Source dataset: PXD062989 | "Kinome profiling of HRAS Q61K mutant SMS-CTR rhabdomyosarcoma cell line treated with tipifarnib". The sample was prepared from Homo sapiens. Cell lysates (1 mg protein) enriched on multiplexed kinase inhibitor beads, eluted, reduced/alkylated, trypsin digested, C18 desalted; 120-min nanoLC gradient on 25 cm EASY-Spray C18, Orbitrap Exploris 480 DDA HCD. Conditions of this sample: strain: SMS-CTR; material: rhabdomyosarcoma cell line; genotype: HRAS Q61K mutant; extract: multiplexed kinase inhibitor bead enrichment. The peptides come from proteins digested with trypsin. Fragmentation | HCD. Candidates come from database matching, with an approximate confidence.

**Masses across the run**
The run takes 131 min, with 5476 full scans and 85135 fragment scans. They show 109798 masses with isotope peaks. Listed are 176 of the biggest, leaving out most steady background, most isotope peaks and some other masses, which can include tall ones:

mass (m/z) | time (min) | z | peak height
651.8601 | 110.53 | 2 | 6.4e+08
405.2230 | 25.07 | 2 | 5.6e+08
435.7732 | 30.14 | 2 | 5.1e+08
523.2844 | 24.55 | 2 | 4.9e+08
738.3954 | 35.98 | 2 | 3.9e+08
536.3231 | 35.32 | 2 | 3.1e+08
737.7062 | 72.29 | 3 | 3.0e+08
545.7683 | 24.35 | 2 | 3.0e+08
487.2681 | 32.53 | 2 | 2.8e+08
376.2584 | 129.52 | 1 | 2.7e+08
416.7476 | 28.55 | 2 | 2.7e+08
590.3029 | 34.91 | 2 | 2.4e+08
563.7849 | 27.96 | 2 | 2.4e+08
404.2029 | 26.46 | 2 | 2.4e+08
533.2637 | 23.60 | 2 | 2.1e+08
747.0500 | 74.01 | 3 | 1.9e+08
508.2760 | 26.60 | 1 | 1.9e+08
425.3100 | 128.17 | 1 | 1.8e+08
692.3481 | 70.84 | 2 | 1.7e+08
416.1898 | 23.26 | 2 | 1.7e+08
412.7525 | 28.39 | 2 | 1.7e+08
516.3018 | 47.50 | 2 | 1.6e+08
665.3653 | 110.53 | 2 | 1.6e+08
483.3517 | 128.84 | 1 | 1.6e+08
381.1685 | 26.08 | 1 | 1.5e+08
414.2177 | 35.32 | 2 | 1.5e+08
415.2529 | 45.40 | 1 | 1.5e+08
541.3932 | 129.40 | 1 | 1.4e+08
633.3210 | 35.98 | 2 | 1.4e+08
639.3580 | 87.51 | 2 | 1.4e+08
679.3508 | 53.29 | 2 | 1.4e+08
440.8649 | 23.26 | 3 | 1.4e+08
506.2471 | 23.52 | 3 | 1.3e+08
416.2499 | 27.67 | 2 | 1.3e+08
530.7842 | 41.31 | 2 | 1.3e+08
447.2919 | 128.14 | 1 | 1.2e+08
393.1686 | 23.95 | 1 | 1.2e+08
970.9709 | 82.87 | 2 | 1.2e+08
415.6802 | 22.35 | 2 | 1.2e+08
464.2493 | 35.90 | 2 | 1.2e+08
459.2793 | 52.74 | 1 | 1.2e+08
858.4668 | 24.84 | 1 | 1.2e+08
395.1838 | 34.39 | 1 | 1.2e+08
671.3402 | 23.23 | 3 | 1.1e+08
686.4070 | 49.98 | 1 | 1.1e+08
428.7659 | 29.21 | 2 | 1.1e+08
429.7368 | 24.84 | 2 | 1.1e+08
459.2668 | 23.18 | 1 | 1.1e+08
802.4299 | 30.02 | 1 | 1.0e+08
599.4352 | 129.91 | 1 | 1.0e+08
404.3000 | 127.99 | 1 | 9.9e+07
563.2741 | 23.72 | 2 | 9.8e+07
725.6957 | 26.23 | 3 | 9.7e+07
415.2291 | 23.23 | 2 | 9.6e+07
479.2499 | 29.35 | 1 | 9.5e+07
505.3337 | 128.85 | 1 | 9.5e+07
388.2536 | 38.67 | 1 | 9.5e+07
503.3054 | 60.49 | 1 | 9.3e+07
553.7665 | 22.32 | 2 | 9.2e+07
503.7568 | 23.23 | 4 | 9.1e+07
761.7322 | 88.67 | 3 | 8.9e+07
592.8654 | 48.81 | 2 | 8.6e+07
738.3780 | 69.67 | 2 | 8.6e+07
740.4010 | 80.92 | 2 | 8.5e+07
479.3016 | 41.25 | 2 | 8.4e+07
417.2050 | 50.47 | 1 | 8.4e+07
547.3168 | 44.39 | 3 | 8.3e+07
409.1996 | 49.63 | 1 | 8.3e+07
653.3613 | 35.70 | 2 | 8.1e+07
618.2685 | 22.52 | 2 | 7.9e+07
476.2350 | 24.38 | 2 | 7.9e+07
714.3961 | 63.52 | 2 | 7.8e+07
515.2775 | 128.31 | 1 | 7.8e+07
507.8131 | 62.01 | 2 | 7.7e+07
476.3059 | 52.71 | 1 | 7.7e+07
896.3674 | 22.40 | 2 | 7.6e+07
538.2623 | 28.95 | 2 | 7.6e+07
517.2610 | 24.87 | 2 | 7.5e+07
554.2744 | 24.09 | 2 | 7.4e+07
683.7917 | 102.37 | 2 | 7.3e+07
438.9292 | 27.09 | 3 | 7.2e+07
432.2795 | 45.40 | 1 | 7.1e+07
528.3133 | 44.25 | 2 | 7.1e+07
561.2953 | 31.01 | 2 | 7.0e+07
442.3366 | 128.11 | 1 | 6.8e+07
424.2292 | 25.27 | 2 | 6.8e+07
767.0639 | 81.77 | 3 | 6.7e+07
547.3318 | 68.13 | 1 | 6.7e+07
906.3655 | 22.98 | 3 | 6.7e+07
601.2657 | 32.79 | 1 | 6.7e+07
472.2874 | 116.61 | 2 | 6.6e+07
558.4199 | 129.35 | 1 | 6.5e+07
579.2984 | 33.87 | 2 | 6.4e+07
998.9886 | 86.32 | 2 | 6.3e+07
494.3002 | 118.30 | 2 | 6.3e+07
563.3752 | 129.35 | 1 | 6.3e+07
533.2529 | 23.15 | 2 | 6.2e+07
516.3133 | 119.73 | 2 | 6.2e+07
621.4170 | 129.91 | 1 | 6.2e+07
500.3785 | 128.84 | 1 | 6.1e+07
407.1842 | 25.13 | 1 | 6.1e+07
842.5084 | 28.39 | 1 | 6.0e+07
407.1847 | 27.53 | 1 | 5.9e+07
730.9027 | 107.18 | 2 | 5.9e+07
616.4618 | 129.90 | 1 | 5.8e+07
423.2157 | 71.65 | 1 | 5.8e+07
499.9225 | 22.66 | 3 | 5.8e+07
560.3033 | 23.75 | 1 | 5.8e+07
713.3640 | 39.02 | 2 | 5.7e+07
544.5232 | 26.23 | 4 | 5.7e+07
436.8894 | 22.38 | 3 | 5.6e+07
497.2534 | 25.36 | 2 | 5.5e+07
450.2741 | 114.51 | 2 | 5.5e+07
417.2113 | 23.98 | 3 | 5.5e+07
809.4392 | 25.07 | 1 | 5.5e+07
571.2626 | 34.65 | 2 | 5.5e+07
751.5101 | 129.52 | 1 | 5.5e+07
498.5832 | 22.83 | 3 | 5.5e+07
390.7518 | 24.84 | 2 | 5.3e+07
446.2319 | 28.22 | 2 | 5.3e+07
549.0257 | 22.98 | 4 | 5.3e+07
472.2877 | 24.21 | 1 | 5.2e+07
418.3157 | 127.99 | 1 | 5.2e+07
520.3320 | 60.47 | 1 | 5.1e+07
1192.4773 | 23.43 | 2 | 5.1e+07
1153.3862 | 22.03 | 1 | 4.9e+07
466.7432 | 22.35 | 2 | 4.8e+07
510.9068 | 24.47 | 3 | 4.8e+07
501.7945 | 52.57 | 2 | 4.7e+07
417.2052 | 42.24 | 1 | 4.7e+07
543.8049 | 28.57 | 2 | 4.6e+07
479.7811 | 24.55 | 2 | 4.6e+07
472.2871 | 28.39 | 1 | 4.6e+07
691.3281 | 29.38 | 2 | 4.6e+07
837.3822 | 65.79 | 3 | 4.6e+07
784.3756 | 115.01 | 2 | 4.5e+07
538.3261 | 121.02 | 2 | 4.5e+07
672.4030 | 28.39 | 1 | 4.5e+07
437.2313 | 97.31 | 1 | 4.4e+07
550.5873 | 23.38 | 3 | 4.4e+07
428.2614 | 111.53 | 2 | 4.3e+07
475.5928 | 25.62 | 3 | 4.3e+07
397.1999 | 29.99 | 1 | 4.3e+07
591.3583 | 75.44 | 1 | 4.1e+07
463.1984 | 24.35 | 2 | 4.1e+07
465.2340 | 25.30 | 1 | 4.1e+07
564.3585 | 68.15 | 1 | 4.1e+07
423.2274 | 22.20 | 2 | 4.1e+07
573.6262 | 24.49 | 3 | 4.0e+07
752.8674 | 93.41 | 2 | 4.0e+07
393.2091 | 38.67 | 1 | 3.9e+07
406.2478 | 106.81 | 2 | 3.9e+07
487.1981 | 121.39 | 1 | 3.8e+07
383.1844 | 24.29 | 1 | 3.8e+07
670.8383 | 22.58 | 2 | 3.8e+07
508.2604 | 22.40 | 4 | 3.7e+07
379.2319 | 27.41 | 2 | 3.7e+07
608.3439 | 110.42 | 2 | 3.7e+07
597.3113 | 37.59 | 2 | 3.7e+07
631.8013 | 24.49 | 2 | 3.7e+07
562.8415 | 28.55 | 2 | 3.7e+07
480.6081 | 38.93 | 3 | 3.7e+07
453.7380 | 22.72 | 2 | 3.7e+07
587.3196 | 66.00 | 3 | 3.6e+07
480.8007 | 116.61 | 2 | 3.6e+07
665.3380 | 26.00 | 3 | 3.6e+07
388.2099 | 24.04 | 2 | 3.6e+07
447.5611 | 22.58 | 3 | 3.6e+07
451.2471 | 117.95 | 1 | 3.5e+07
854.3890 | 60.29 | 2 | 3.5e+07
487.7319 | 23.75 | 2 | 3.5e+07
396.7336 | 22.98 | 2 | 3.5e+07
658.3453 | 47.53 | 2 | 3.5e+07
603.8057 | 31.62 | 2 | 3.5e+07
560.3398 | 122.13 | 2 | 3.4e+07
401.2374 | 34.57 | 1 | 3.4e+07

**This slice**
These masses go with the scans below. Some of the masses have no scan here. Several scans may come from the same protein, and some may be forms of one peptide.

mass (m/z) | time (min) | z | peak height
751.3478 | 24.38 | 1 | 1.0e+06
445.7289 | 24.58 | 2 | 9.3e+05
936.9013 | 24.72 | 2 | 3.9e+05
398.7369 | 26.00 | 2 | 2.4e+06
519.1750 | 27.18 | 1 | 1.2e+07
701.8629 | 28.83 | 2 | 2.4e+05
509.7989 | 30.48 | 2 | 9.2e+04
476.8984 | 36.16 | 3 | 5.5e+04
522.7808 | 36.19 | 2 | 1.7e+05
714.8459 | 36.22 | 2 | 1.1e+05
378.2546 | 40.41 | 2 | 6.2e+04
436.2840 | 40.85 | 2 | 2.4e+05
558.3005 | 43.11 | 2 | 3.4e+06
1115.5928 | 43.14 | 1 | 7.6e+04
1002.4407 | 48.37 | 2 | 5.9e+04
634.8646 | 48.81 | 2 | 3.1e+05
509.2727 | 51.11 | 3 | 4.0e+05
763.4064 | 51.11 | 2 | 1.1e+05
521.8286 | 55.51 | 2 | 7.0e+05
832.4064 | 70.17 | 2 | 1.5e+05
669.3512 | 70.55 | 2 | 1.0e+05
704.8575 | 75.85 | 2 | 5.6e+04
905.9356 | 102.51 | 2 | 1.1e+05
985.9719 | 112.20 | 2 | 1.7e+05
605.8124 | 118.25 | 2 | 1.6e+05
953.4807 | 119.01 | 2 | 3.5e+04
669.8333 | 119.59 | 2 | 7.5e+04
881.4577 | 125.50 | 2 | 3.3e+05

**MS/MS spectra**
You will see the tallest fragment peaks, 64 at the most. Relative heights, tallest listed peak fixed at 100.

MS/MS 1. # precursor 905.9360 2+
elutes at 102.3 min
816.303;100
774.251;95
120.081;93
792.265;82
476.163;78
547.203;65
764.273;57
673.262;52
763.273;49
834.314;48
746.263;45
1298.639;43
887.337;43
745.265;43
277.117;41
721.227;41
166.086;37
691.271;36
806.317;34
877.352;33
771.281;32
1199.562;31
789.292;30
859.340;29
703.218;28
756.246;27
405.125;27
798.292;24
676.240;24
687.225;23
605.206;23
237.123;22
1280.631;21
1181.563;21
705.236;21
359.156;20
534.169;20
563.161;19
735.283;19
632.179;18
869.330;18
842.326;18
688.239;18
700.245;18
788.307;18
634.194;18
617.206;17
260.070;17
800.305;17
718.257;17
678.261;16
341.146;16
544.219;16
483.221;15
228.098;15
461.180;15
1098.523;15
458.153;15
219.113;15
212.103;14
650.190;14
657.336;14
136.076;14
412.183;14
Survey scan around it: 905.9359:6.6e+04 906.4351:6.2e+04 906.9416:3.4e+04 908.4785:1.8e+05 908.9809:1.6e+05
Putative IDs: {"AFLSTHPNTETVFEAF": "90%"}
From: EKC/KEOPS complex subunit TP53RK (TP53RK, Q96S44)
Ions assigned: {"120.081": "F immonium", "166.086": "y1", "219.113": "b2", "237.123": "y2", "657.336": "b6", "1098.523": "b10", "1181.563": "b11-18", "1199.562": "b11", "1280.631": "b12-18", "1298.639": "b12"}

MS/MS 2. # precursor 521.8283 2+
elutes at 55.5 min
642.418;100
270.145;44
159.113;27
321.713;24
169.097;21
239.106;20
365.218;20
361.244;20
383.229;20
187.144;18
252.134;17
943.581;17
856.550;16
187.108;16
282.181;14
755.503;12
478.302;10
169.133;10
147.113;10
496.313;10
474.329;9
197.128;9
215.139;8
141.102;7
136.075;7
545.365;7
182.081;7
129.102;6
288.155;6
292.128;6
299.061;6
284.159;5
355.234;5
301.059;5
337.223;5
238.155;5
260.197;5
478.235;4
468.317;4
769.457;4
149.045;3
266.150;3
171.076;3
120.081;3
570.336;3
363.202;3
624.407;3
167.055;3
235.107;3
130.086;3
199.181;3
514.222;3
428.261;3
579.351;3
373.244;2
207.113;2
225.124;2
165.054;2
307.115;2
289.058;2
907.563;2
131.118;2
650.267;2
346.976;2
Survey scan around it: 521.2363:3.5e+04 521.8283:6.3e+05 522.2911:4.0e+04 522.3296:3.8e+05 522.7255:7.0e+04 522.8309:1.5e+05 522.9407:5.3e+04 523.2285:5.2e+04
Putative IDs: {"VSTLPAITLK": "99%"}
From: Cathepsin D (CTSD, P07339)
Ions assigned: {"129.102": "y1-18", "130.086": "y1-17", "147.113": "y1", "159.113": "a2", "169.097": "b2-18", "187.108": "b2", "187.144": "internal TL-28", "197.128": "internal TL-18", "215.139": "internal TL", "260.197": "y2", "270.145": "b3-18", "282.181": "internal LPA", "288.155": "b3", "321.713": "y6^2", "361.244": "y3", "383.229": "b4-18", "474.329": "y4", "496.313": "internal PAITL", "545.365": "y5", "624.407": "y6-18", "642.418": "y6", "755.503": "y7", "856.550": "y8", "943.581": "y9"}

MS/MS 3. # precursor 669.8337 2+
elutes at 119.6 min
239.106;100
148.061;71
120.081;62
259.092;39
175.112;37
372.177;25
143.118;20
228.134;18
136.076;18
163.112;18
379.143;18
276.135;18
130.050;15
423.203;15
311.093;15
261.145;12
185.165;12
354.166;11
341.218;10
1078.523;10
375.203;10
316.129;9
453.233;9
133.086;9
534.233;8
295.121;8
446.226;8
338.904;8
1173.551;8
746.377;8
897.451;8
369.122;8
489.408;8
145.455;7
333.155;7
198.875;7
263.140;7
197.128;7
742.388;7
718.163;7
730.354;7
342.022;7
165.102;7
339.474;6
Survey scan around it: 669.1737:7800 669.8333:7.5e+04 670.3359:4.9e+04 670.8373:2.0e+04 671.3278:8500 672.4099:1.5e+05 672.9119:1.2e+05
Putative IDs: {"EEIVQFFQGLE": "99%"}
From: Heterogeneous nuclear ribonucleoprotein H3 (HNRNPH3, P31942)
Ions assigned: {"120.081": "F immonium", "130.050": "y1-18", "148.061": "y1", "259.092": "b2", "261.145": "y2", "333.155": "internal FQG", "341.218": "internal IVQ", "354.166": "b3-18", "372.177": "b3", "375.203": "internal VQF", "423.203": "internal QFF", "446.226": "y4", "453.233": "b4-18", "746.377": "b6", "1078.523": "b9"}

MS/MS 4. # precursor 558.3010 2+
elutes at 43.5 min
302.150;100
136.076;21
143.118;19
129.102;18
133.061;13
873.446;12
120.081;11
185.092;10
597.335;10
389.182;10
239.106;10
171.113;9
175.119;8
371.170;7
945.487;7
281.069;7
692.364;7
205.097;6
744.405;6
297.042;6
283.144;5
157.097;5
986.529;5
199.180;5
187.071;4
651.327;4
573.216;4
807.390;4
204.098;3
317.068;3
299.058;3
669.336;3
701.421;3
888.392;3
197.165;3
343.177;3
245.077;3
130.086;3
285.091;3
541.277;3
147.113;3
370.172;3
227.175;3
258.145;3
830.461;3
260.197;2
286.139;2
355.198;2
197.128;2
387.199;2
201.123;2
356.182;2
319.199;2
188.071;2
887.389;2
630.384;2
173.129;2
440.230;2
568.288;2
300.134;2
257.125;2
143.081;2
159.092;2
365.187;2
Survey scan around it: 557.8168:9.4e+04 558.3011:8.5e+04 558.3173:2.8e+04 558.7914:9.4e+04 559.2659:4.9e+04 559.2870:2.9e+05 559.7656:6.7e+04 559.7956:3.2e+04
Putative IDs: {"AVDEAADALLK": "90%"}
From: MICOS complex subunit MIC60 (IMMT, Q16891)
Ions assigned: {"129.102": "y1-18", "130.086": "y1-17", "143.118": "a2", "147.113": "y1", "171.113": "b2", "258.145": "a3", "260.197": "y2", "286.139": "b3", "630.384": "y6", "701.421": "y7", "830.461": "y8", "945.487": "y9"}

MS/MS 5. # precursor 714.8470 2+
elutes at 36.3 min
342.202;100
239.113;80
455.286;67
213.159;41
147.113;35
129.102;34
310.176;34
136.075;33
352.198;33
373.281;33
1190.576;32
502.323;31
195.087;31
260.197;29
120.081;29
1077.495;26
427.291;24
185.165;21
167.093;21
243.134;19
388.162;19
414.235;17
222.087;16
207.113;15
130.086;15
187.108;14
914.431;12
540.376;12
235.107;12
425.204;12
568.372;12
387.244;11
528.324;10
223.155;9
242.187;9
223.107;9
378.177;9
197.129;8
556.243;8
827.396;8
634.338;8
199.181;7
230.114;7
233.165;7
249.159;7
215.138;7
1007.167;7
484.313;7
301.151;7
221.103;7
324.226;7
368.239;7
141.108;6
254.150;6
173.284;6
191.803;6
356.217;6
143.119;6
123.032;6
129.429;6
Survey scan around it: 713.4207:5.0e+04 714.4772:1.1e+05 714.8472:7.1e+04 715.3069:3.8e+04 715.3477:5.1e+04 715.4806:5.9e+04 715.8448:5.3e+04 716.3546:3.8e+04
Putative IDs: {"THIYSGTLMDYK": "99%"}
From: Tyrosine-protein kinase JAK1 (JAK1, P23458)
Ions assigned: {"129.102": "y1-18", "130.086": "y1-17", "136.075": "Y immonium", "147.113": "y1", "221.103": "b2-18", "239.113": "b2", "310.176": "y2", "352.198": "b3", "425.204": "y3", "556.243": "y4", "827.396": "y7", "914.431": "y8", "1077.495": "y9", "1190.576": "y10"}

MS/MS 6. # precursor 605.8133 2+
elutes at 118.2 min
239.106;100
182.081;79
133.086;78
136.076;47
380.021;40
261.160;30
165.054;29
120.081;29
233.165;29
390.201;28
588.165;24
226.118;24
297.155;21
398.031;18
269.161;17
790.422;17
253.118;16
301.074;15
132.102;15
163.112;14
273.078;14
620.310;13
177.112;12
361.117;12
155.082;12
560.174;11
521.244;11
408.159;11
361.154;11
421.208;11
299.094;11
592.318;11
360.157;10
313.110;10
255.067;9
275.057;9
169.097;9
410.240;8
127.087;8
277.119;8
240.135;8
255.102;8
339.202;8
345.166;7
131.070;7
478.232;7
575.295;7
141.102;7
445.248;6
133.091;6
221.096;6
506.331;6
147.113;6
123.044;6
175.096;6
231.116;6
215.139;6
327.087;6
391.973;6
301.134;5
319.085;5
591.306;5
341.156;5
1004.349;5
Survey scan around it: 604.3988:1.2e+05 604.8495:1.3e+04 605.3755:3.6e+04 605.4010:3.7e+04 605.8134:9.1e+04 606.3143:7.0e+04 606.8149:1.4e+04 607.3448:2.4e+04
Putative IDs: {"LFEMVLGPAAY": "99%"}
From: MICOS complex subunit MIC60 (IMMT, Q16891)
Ions assigned: {"120.081": "F immonium", "136.076": "Y immonium", "182.081": "y1", "226.118": "internal GPA", "233.165": "a2", "240.135": "internal PAA", "253.118": "y2", "261.160": "b2", "297.155": "internal GPAA", "339.202": "internal LGPA", "360.157": "internal EMV", "390.201": "b3", "408.159": "internal FEM", "421.208": "y4", "478.232": "y5", "521.244": "b4", "591.306": "y6", "592.318": "a5", "620.310": "b5", "790.422": "b7"}

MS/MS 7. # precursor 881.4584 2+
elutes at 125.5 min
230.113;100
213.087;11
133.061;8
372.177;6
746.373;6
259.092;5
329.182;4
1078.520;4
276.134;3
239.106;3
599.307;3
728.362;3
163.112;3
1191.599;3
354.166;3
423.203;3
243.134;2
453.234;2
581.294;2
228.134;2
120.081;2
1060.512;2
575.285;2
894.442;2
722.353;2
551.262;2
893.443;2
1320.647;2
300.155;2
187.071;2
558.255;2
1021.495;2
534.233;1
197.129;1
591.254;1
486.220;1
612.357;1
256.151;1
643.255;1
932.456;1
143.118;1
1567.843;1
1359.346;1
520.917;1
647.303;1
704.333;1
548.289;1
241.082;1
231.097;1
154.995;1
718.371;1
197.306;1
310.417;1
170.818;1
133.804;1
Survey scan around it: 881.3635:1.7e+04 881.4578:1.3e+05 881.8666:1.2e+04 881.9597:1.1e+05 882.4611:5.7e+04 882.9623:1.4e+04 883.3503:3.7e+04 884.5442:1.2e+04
Against scan 3, the neutral mass is about 423.25 Da heavier. Shared peaks include that scan's b2, b3, b6 and b9.
Putative IDs: {"EEIVQFFQGLEIVPN": "99%"}
From: Heterogeneous nuclear ribonucleoprotein H3 (HNRNPH3, P31942)
Ions assigned: {"120.081": "F immonium", "133.061": "y1", "197.129": "internal VP", "213.087": "y2-17", "228.134": "internal VQ", "230.113": "y2", "231.097": "a2", "241.082": "b2-18", "243.134": "internal EI", "259.092": "b2", "276.134": "internal QF", "300.155": "internal GLE", "329.182": "y3", "354.166": "b3-18", "372.177": "b3", "423.203": "internal QFF", "453.234": "b4-18", "551.262": "internal QFFQ", "581.294": "b5-18", "599.307": "b5", "728.362": "b6-18", "746.373": "b6", "893.443": "b7", "894.442": "b7 iso1", "1021.495": "b8", "1060.512": "b9-18", "1078.520": "b9", "1191.599": "b10", "1320.647": "b11"}

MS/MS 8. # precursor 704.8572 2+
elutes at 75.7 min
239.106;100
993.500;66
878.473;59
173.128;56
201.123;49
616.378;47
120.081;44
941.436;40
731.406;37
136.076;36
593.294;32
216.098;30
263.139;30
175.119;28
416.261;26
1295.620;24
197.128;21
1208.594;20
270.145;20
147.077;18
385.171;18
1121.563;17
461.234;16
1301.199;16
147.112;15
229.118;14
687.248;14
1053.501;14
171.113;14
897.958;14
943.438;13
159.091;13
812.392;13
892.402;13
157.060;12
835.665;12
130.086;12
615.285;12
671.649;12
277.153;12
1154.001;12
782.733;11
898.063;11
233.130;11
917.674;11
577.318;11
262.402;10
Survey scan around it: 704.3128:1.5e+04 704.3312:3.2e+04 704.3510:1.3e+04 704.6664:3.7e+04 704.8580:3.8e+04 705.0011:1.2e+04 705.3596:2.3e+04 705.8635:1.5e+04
Putative IDs: {"LSSQDFDSLLQR": "99%"}
From: Mitochondrial ubiquitin ligase activator of NFKB 1 (MUL1, Q969V5)
Ions assigned: {"120.081": "F immonium", "173.128": "a2", "175.119": "y1", "201.123": "b2", "216.098": "internal SQ", "270.145": "b3-18", "416.261": "y3", "616.378": "y5", "731.406": "y6", "878.473": "y7", "993.500": "y8", "1121.563": "y9", "1208.594": "y10", "1295.620": "y11"}

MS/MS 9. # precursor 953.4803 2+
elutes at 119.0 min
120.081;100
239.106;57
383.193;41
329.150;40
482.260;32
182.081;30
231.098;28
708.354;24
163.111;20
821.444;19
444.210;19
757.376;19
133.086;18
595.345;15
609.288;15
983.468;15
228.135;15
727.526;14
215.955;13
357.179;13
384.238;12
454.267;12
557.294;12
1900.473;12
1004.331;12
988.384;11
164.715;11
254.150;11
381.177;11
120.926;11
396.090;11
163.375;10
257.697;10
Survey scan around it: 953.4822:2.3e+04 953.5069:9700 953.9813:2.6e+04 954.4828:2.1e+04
Putative IDs: {"TEVNLEAPEPGVEVIFY": "90%"}
From: Tyrosine-protein kinase JAK1 (JAK1, P23458)
Ions assigned: {"120.081": "F immonium", "182.081": "y1", "231.098": "b2", "254.150": "internal PGV", "329.150": "y2", "357.179": "internal NLE", "381.177": "internal PEPG", "383.193": "internal EPGV", "444.210": "b4", "482.260": "internal PGVEV", "557.294": "b5", "595.345": "internal PGVEVI", "609.288": "internal PEPGVE", "757.376": "b7", "983.468": "b9"}

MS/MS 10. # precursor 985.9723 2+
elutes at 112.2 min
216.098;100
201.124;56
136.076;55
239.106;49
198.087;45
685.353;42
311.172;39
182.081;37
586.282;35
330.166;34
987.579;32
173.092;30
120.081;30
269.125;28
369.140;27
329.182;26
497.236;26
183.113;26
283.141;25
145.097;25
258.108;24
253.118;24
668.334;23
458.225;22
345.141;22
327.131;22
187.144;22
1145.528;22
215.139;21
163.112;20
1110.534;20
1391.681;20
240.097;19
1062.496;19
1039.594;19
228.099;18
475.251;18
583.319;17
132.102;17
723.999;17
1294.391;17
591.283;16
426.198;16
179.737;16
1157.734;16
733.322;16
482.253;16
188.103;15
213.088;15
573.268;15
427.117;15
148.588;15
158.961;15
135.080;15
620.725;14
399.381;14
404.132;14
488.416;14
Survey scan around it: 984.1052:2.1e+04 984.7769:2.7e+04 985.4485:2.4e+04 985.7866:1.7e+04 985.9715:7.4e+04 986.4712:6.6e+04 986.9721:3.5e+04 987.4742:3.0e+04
Putative IDs: {"LSQEQVDNFTLDINTAY": "90%"}
From: MICOS complex subunit MIC60 (IMMT, Q16891)
Ions assigned: {"120.081": "F immonium", "136.076": "Y immonium", "182.081": "y1", "183.113": "b2-18", "201.124": "b2", "253.118": "y2", "311.172": "b3-18", "327.131": "internal SQE-18", "329.182": "b3", "330.166": "internal TLD", "345.141": "internal SQE", "458.225": "b4", "586.282": "b5", "685.353": "b6"}

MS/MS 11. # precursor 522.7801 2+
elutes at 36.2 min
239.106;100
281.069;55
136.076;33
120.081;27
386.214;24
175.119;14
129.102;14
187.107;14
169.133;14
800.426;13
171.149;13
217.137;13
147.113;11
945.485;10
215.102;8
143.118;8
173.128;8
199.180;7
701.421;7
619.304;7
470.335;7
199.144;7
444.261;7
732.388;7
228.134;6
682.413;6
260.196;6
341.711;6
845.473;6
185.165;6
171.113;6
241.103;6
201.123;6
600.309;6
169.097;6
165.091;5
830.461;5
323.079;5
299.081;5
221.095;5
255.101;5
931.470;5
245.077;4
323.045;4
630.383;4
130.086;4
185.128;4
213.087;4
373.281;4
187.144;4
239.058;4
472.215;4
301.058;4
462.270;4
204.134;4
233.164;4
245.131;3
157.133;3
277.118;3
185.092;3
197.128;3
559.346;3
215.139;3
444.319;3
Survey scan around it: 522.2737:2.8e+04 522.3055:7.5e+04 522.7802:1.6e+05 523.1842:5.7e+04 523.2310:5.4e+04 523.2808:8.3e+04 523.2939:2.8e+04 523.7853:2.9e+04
Against scan 4, the neutral mass is about 71.04 Da lighter. Recurring here: scan 4's y1, y2, y6, y7, y8 and y9. Shifted by that mass: scan 4's b3 to 215.102 (b2 here).
Putative IDs: {"VDEAADALLK": "90%"}
From: MICOS complex subunit MIC60 (IMMT, Q16891)
Ions assigned: {"129.102": "y1-18", "130.086": "y1-17", "147.113": "y1", "187.107": "a2", "215.102": "b2", "260.196": "y2", "373.281": "y3", "444.319": "y4", "559.346": "y5", "630.383": "y6", "701.421": "y7", "830.461": "y8", "945.485": "y9"}

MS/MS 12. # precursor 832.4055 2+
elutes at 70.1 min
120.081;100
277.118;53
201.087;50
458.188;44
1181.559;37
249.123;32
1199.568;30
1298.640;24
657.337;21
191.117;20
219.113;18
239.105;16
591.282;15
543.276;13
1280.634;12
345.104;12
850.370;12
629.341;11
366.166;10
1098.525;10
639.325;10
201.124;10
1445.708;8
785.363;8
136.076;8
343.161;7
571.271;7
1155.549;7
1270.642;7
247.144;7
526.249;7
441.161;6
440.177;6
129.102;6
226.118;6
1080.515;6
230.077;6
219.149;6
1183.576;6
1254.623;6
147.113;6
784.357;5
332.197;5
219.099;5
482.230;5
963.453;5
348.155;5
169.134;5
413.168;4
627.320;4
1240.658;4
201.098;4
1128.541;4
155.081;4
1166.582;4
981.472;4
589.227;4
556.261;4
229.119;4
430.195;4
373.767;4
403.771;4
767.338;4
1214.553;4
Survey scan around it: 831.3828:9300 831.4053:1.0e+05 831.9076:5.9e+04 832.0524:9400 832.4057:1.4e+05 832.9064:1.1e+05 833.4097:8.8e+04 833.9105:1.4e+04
Against scan 1, this peptide measures about 147.06 Da lighter. Shared peaks include scan 1's b2, b6, b10, b11 and b12.
Putative IDs: {"AFLSTHPNTETVFEA": "99%"}
From: EKC/KEOPS complex subunit TP53RK (TP53RK, Q96S44)
Ions assigned: {"120.081": "F immonium", "191.117": "a2", "201.087": "y2-18", "201.124": "internal LS", "219.099": "y2", "219.113": "b2", "219.149": "internal VF-28", "247.144": "internal VF", "249.123": "internal FE-28", "277.118": "internal FE", "332.197": "b3", "348.155": "y3-18", "366.166": "y3", "591.282": "b11-18^2", "629.341": "a6", "639.325": "b6-18", "657.337": "b6", "1080.515": "b10-18", "1098.525": "b10", "1181.559": "b11-18", "1199.568": "b11", "1270.642": "a12", "1280.634": "b12-18", "1298.640": "b12", "1445.708": "b13"}

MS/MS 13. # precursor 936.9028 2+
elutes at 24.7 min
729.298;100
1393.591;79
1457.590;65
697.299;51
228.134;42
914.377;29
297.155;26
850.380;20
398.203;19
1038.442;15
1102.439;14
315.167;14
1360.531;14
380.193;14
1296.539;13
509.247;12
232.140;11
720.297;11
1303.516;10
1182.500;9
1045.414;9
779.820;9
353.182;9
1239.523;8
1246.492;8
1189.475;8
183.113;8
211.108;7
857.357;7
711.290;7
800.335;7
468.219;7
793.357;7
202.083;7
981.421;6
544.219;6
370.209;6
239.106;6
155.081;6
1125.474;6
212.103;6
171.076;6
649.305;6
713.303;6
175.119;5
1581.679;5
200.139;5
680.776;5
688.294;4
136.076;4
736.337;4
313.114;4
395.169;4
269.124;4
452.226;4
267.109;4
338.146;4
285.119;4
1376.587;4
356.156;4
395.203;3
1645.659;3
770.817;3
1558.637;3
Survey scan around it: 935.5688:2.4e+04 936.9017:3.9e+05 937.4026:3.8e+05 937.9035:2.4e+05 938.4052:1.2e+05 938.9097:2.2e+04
Putative IDs: {"LNSTPGGGSGMGGSGM(ox)GGYGR": "99%"}
From: Heterogeneous nuclear ribonucleoprotein H3 (HNRNPH3, P31942)
Ions assigned: {"136.076": "Y immonium", "155.081": "internal PG", "175.119": "y1", "200.139": "a2", "202.083": "internal NS", "211.108": "b2-17", "212.103": "internal PGG", "228.134": "b2", "232.140": "y2", "269.124": "internal PGGG", "297.155": "b3-18", "315.167": "b3", "356.156": "internal PGGGS", "395.203": "y3", "398.203": "b4-18", "452.226": "y4", "509.247": "y5", "649.305": "y7-64", "680.776": "y16^2", "697.299": "y17-64^2", "713.303": "y7", "720.297": "y17-18^2", "729.298": "y17^2", "736.337": "y8-64", "770.817": "y18-18^2", "779.820": "y18^2", "793.357": "y9-64", "800.335": "y8", "850.380": "y10-64", "857.357": "y9", "914.377": "y10", "981.421": "y11-64", "1038.442": "y12-64", "1045.414": "y11", "1102.439": "y12", "1125.474": "y13-64", "1182.500": "y14-64", "1189.475": "y13", "1239.523": "y15-64", "1246.492": "y14", "1296.539": "y16-64", "1303.516": "y15", "1360.531": "y16", "1393.591": "y17-64", "1457.590": "y17", "1558.637": "y18", "1581.679": "y19-64", "1645.659": "y19"}

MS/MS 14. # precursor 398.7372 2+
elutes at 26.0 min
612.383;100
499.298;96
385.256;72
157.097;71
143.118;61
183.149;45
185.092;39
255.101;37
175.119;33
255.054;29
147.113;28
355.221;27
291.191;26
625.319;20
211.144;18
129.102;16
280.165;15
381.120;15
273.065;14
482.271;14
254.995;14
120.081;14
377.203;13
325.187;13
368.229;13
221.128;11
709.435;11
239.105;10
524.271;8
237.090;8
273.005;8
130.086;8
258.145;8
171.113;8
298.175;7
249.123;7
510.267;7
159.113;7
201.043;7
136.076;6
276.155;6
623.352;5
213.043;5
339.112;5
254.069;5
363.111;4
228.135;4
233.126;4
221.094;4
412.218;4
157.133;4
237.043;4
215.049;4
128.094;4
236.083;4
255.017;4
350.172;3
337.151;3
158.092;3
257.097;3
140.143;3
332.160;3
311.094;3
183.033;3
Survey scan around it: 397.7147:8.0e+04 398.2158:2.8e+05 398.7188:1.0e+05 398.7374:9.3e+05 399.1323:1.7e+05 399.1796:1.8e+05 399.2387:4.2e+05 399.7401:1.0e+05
Putative IDs: {"SPLNPIR": "98%"}
From: Heterogeneous nuclear ribonucleoprotein H3 (HNRNPH3, P31942)
Ions assigned: {"157.097": "a2", "158.092": "y1-17", "175.119": "y1", "183.149": "internal PL-28", "185.092": "b2", "211.144": "internal PL", "228.135": "internal LN", "280.165": "b3-18", "298.175": "b3", "325.187": "internal PLN", "355.221": "y6^2", "368.229": "y3-17", "385.256": "y3", "412.218": "b4", "482.271": "y4-17", "499.298": "y4", "612.383": "y5", "709.435": "y6"}

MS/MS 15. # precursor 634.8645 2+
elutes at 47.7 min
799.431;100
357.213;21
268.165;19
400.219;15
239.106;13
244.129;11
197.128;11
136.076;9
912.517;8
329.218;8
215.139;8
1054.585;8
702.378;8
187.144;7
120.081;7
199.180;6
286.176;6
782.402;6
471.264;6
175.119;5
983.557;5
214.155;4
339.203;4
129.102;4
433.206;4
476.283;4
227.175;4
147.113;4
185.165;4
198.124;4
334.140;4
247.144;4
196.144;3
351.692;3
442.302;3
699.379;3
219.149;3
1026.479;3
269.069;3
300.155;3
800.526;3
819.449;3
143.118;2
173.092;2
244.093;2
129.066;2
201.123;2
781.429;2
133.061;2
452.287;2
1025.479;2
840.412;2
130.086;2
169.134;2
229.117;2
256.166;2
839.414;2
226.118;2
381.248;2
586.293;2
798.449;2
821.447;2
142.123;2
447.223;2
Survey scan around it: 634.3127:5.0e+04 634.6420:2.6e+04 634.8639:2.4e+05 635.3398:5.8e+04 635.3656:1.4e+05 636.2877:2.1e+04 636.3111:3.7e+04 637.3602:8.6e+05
Putative IDs: {"LTAAIPPESLTR": "99%"}
From: MICOS complex subunit MIC60 (IMMT, Q16891)
Ions assigned: {"173.092": "internal TA", "175.119": "y1", "187.144": "a2", "197.128": "b2-18", "201.123": "internal SL", "215.139": "b2", "226.118": "internal TAA-18", "244.129": "internal TAA", "256.166": "internal AAI", "268.165": "b3-18", "286.176": "b3", "329.218": "a4", "339.203": "b4-18", "351.692": "y6^2", "357.213": "b4", "400.219": "y7^2", "452.287": "b5-18", "476.283": "y4", "702.378": "y6", "782.402": "y7-17", "799.431": "y7", "912.517": "y8", "983.557": "y9", "1054.585": "y10"}

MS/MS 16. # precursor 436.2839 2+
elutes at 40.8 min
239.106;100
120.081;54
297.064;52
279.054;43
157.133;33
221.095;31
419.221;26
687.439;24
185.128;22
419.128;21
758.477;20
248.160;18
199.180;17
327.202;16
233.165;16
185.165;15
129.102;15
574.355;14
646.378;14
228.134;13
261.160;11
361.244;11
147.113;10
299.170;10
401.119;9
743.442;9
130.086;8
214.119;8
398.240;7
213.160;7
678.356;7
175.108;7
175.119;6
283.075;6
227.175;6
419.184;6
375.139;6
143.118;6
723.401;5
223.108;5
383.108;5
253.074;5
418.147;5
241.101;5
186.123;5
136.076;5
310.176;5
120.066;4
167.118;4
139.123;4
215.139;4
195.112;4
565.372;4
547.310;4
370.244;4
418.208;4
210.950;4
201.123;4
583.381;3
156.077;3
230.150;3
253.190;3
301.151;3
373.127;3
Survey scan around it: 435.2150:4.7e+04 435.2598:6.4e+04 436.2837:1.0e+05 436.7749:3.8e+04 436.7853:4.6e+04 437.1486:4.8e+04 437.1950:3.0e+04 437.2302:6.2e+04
Putative IDs: {"LALNVITK": "99%"}
From: Cyclin-H (CCNH, P51946)
Ions assigned: {"129.102": "y1-18", "130.086": "y1-17", "147.113": "y1", "157.133": "a2", "167.118": "b2-18", "185.128": "b2", "230.150": "y2-18", "248.160": "y2", "299.170": "internal ALN", "327.202": "internal LNV", "361.244": "y3", "398.240": "internal ALNV", "574.355": "y5", "687.439": "y6", "758.477": "y7"}

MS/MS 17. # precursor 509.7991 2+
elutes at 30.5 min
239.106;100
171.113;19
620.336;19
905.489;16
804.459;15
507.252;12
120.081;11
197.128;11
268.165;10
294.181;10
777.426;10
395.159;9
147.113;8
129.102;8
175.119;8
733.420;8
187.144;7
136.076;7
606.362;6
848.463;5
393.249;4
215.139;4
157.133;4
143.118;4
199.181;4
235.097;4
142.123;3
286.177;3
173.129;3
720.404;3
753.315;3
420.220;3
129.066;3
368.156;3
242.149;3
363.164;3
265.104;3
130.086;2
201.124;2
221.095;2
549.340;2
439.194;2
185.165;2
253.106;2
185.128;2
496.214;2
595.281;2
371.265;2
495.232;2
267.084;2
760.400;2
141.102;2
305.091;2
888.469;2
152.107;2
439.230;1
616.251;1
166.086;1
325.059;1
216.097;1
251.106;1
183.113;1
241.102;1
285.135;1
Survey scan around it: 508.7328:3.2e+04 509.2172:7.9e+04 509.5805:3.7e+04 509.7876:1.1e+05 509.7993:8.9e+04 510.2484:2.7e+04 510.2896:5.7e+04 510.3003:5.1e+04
Putative IDs: {"LTAILSSASR": "99%"}
From: Cyclin-H (CCNH, P51946)
Ions assigned: {"175.119": "y1", "187.144": "a2", "197.128": "b2-18", "215.139": "b2", "268.165": "b3-18", "286.177": "b3", "420.220": "y4", "507.252": "y5", "620.336": "y6", "733.420": "y7", "804.459": "y8"}

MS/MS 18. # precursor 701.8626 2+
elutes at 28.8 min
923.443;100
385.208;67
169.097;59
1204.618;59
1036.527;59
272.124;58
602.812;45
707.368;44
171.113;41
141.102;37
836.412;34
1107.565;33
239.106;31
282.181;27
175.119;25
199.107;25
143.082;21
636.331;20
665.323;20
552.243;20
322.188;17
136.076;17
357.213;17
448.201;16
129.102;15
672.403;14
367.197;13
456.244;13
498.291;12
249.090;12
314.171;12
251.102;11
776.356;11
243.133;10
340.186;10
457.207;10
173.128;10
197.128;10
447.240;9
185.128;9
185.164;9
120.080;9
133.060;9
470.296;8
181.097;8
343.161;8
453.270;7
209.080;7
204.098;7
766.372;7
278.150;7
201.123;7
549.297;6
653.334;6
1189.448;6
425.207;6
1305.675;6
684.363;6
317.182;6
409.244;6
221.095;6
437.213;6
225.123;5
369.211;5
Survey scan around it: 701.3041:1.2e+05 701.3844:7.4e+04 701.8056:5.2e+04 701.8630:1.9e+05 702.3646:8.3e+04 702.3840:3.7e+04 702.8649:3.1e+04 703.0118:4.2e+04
Putative IDs: {"PTPALSEASSSSIR": "99%"}
From: a variant or close relative of MICOS complex subunit MIC60 (IMMT, Q16891)
Ions assigned: {"141.102": "internal PA-28", "169.097": "internal PA", "171.113": "a2", "173.128": "internal LS-28", "175.119": "y1", "181.097": "b2-18", "185.128": "internal AL", "199.107": "b2", "201.123": "internal LS", "278.150": "b3-18", "282.181": "internal PAL", "367.197": "b4", "369.211": "internal PALS", "549.297": "y5", "602.812": "y12^2", "636.331": "y6", "653.334": "y13^2", "707.368": "y7", "836.412": "y8", "923.443": "y9", "1036.527": "y10", "1107.565": "y11", "1204.618": "y12", "1305.675": "y13"}

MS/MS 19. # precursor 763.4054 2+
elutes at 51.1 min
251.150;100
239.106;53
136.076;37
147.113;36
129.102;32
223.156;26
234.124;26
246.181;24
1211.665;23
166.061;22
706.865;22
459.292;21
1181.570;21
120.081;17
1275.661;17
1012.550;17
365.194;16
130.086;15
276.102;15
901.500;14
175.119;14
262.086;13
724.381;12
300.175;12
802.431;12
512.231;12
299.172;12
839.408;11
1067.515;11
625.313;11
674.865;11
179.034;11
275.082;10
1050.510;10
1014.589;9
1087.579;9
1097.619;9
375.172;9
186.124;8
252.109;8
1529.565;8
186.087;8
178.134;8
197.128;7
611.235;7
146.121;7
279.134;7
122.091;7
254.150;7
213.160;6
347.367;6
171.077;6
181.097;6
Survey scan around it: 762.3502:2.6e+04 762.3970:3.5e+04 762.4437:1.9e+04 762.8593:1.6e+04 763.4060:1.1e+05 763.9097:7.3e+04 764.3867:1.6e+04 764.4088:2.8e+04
Putative IDs: {"LHNM(ox)IVDLDNVVK": "99%"}
From: MICOS complex subunit MIC60 (IMMT, Q16891)
Ions assigned: {"129.102": "y1-18", "130.086": "y1-17", "147.113": "y1", "213.160": "internal IV", "223.156": "a2", "246.181": "y2", "251.150": "b2", "252.109": "internal HN", "262.086": "internal NM(ox)", "365.194": "b3", "375.172": "internal NM(ox)I", "459.292": "y4", "512.231": "b4", "625.313": "b5", "674.865": "y12-64^2", "706.865": "y12^2", "724.381": "b6", "802.431": "y7", "839.408": "b7", "901.500": "y8", "1014.589": "y9", "1067.515": "b9", "1097.619": "y10-64", "1181.570": "b10", "1211.665": "y11-64", "1275.661": "y11"}

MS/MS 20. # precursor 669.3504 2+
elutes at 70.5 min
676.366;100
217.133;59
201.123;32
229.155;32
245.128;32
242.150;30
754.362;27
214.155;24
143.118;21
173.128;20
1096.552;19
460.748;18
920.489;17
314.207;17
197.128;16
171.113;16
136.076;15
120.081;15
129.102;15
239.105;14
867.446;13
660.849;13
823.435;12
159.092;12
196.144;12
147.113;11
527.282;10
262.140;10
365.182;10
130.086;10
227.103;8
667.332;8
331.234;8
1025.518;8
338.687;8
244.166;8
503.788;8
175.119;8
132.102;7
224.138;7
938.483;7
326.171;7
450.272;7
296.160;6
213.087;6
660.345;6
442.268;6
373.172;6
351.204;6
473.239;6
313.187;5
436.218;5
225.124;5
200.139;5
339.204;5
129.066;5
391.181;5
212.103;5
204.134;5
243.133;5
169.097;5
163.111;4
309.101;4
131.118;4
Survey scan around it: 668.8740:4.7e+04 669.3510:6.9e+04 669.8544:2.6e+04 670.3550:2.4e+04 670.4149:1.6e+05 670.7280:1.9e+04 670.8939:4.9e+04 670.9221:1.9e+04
Putative IDs: {"QLASALSYLEDK": "99%"}
From: Tyrosine-protein kinase JAK1 (JAK1, P23458)
Ions assigned: {"129.102": "y1-18", "130.086": "y1-17", "136.076": "Y immonium", "147.113": "y1", "214.155": "a2", "224.138": "b2-18", "225.124": "b2-17", "242.150": "b2", "262.140": "y2", "296.160": "b3-17", "313.187": "b3", "373.172": "y3-18", "391.181": "y3", "660.345": "p-18^2", "667.332": "y5", "754.362": "y6", "867.446": "y7", "938.483": "y8", "1025.518": "y9", "1096.552": "y10"}

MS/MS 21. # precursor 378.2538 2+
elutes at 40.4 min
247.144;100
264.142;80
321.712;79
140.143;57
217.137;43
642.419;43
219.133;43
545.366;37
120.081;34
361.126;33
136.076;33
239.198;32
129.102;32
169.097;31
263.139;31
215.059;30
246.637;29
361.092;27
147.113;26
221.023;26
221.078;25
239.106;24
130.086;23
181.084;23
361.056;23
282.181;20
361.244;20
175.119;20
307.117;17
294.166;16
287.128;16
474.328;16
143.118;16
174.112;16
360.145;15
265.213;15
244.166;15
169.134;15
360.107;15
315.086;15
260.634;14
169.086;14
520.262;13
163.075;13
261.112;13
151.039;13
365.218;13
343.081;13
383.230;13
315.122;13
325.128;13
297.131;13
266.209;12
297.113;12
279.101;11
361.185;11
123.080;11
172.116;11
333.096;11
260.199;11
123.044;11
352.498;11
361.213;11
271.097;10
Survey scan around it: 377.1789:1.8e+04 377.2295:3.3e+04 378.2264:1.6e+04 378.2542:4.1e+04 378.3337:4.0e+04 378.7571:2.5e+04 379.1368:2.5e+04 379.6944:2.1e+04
Relative to scan 2, the neutral mass is about 287.15 Da lighter. The peaks in common include scan 2's y1, y2, y3, y4, y5, y6 and y6^2.
Putative IDs: {"LPAITLK": "99%"}
From: Cathepsin D (CTSD, P07339)
Ions assigned: {"129.102": "y1-18", "130.086": "y1-17", "147.113": "y1", "260.199": "y2", "282.181": "b3", "321.712": "y6^2", "361.244": "y3", "474.328": "y4", "545.366": "y5", "642.419": "y6"}

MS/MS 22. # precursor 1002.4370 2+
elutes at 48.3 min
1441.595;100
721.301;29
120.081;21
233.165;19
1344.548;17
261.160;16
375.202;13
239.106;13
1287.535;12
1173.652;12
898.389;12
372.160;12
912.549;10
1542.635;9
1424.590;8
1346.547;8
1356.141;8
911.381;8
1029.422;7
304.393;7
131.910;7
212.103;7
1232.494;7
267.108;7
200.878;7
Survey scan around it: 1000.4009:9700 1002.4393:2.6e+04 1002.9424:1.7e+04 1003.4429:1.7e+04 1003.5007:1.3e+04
Putative IDs: {"FLNSTPGGGSGMGGSGMGGYGR": "90%"}
From: Heterogeneous nuclear ribonucleoprotein H3 (HNRNPH3, P31942)
Ions assigned: {"120.081": "F immonium", "212.103": "internal PGG", "233.165": "a2", "261.160": "b2", "375.202": "b3", "721.301": "y17^2", "898.389": "y10", "1029.422": "y11", "1287.535": "y15", "1344.548": "y16", "1441.595": "y17", "1542.635": "y18"}

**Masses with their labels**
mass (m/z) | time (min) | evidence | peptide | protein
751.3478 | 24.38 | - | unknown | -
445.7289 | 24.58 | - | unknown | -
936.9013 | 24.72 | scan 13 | LNSTPGGGSGMGGSGM(ox)GGYGR | HNRNPH3
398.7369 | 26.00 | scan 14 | SPLNPIR | HNRNPH3
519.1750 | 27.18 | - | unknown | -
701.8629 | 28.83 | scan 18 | PTPALSEASSSSIR | a variant or close relative of IMMT
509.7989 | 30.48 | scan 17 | LTAILSSASR | CCNH
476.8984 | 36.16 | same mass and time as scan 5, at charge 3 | THIYSGTLMDYK | JAK1
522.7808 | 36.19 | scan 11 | VDEAADALLK | IMMT
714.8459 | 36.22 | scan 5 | THIYSGTLMDYK | JAK1
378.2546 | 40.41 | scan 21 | LPAITLK | CTSD
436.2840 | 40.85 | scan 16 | LALNVITK | CCNH
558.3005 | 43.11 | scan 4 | AVDEAADALLK | IMMT
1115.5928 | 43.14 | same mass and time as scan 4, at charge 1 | AVDEAADALLK | IMMT
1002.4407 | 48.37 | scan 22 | FLNSTPGGGSGMGGSGMGGYGR | HNRNPH3
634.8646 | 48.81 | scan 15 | LTAAIPPESLTR | IMMT
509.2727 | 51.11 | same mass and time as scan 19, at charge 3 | LHNM(ox)IVDLDNVVK | IMMT
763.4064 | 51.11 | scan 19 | LHNM(ox)IVDLDNVVK | IMMT
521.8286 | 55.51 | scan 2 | VSTLPAITLK | CTSD
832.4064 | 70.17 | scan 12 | AFLSTHPNTETVFEA | TP53RK
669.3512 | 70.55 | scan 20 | QLASALSYLEDK | JAK1
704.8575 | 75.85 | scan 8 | LSSQDFDSLLQR | MUL1
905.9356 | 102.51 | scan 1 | AFLSTHPNTETVFEAF | TP53RK
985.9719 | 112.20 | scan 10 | LSQEQVDNFTLDINTAY | IMMT
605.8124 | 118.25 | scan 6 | LFEMVLGPAAY | IMMT
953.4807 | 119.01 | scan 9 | TEVNLEAPEPGVEVIFY | JAK1
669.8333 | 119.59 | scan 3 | EEIVQFFQGLE | HNRNPH3
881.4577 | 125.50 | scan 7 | EEIVQFFQGLEIVPN | HNRNPH3

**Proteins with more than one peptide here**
- Scans 1 and 12: 2 peptides of EKC/KEOPS complex subunit TP53RK (TP53RK, Q96S44). These scans cover residues 206-221 of its 253 residues.
- Scans 2 and 21: 2 peptides of Cathepsin D (CTSD, P07339). These scans cover residues 332-341 of its 412 residues.
- Scans 3, 7, 13, 14 and 22: 5 peptides of Heterogeneous nuclear ribonucleoprotein H3 (HNRNPH3, P31942). These scans cover residues 30-44, 216-222 and 266-287 of its 346 residues.
- Scans 4, 6, 10, 11, 15, 18 and 19: 7 peptides of MICOS complex subunit MIC60 (IMMT, Q16891) or of its close relatives.
- Scans 5, 9 and 20: 3 peptides of Tyrosine-protein kinase JAK1 (JAK1, P23458). These scans cover residues 25-41, 595-606 and 697-708 of its 1154 residues.
- Scans 16 and 17: 2 peptides of Cyclin-H (CCNH, P51946). These scans cover residues 214-223 and 285-292 of its 323 residues.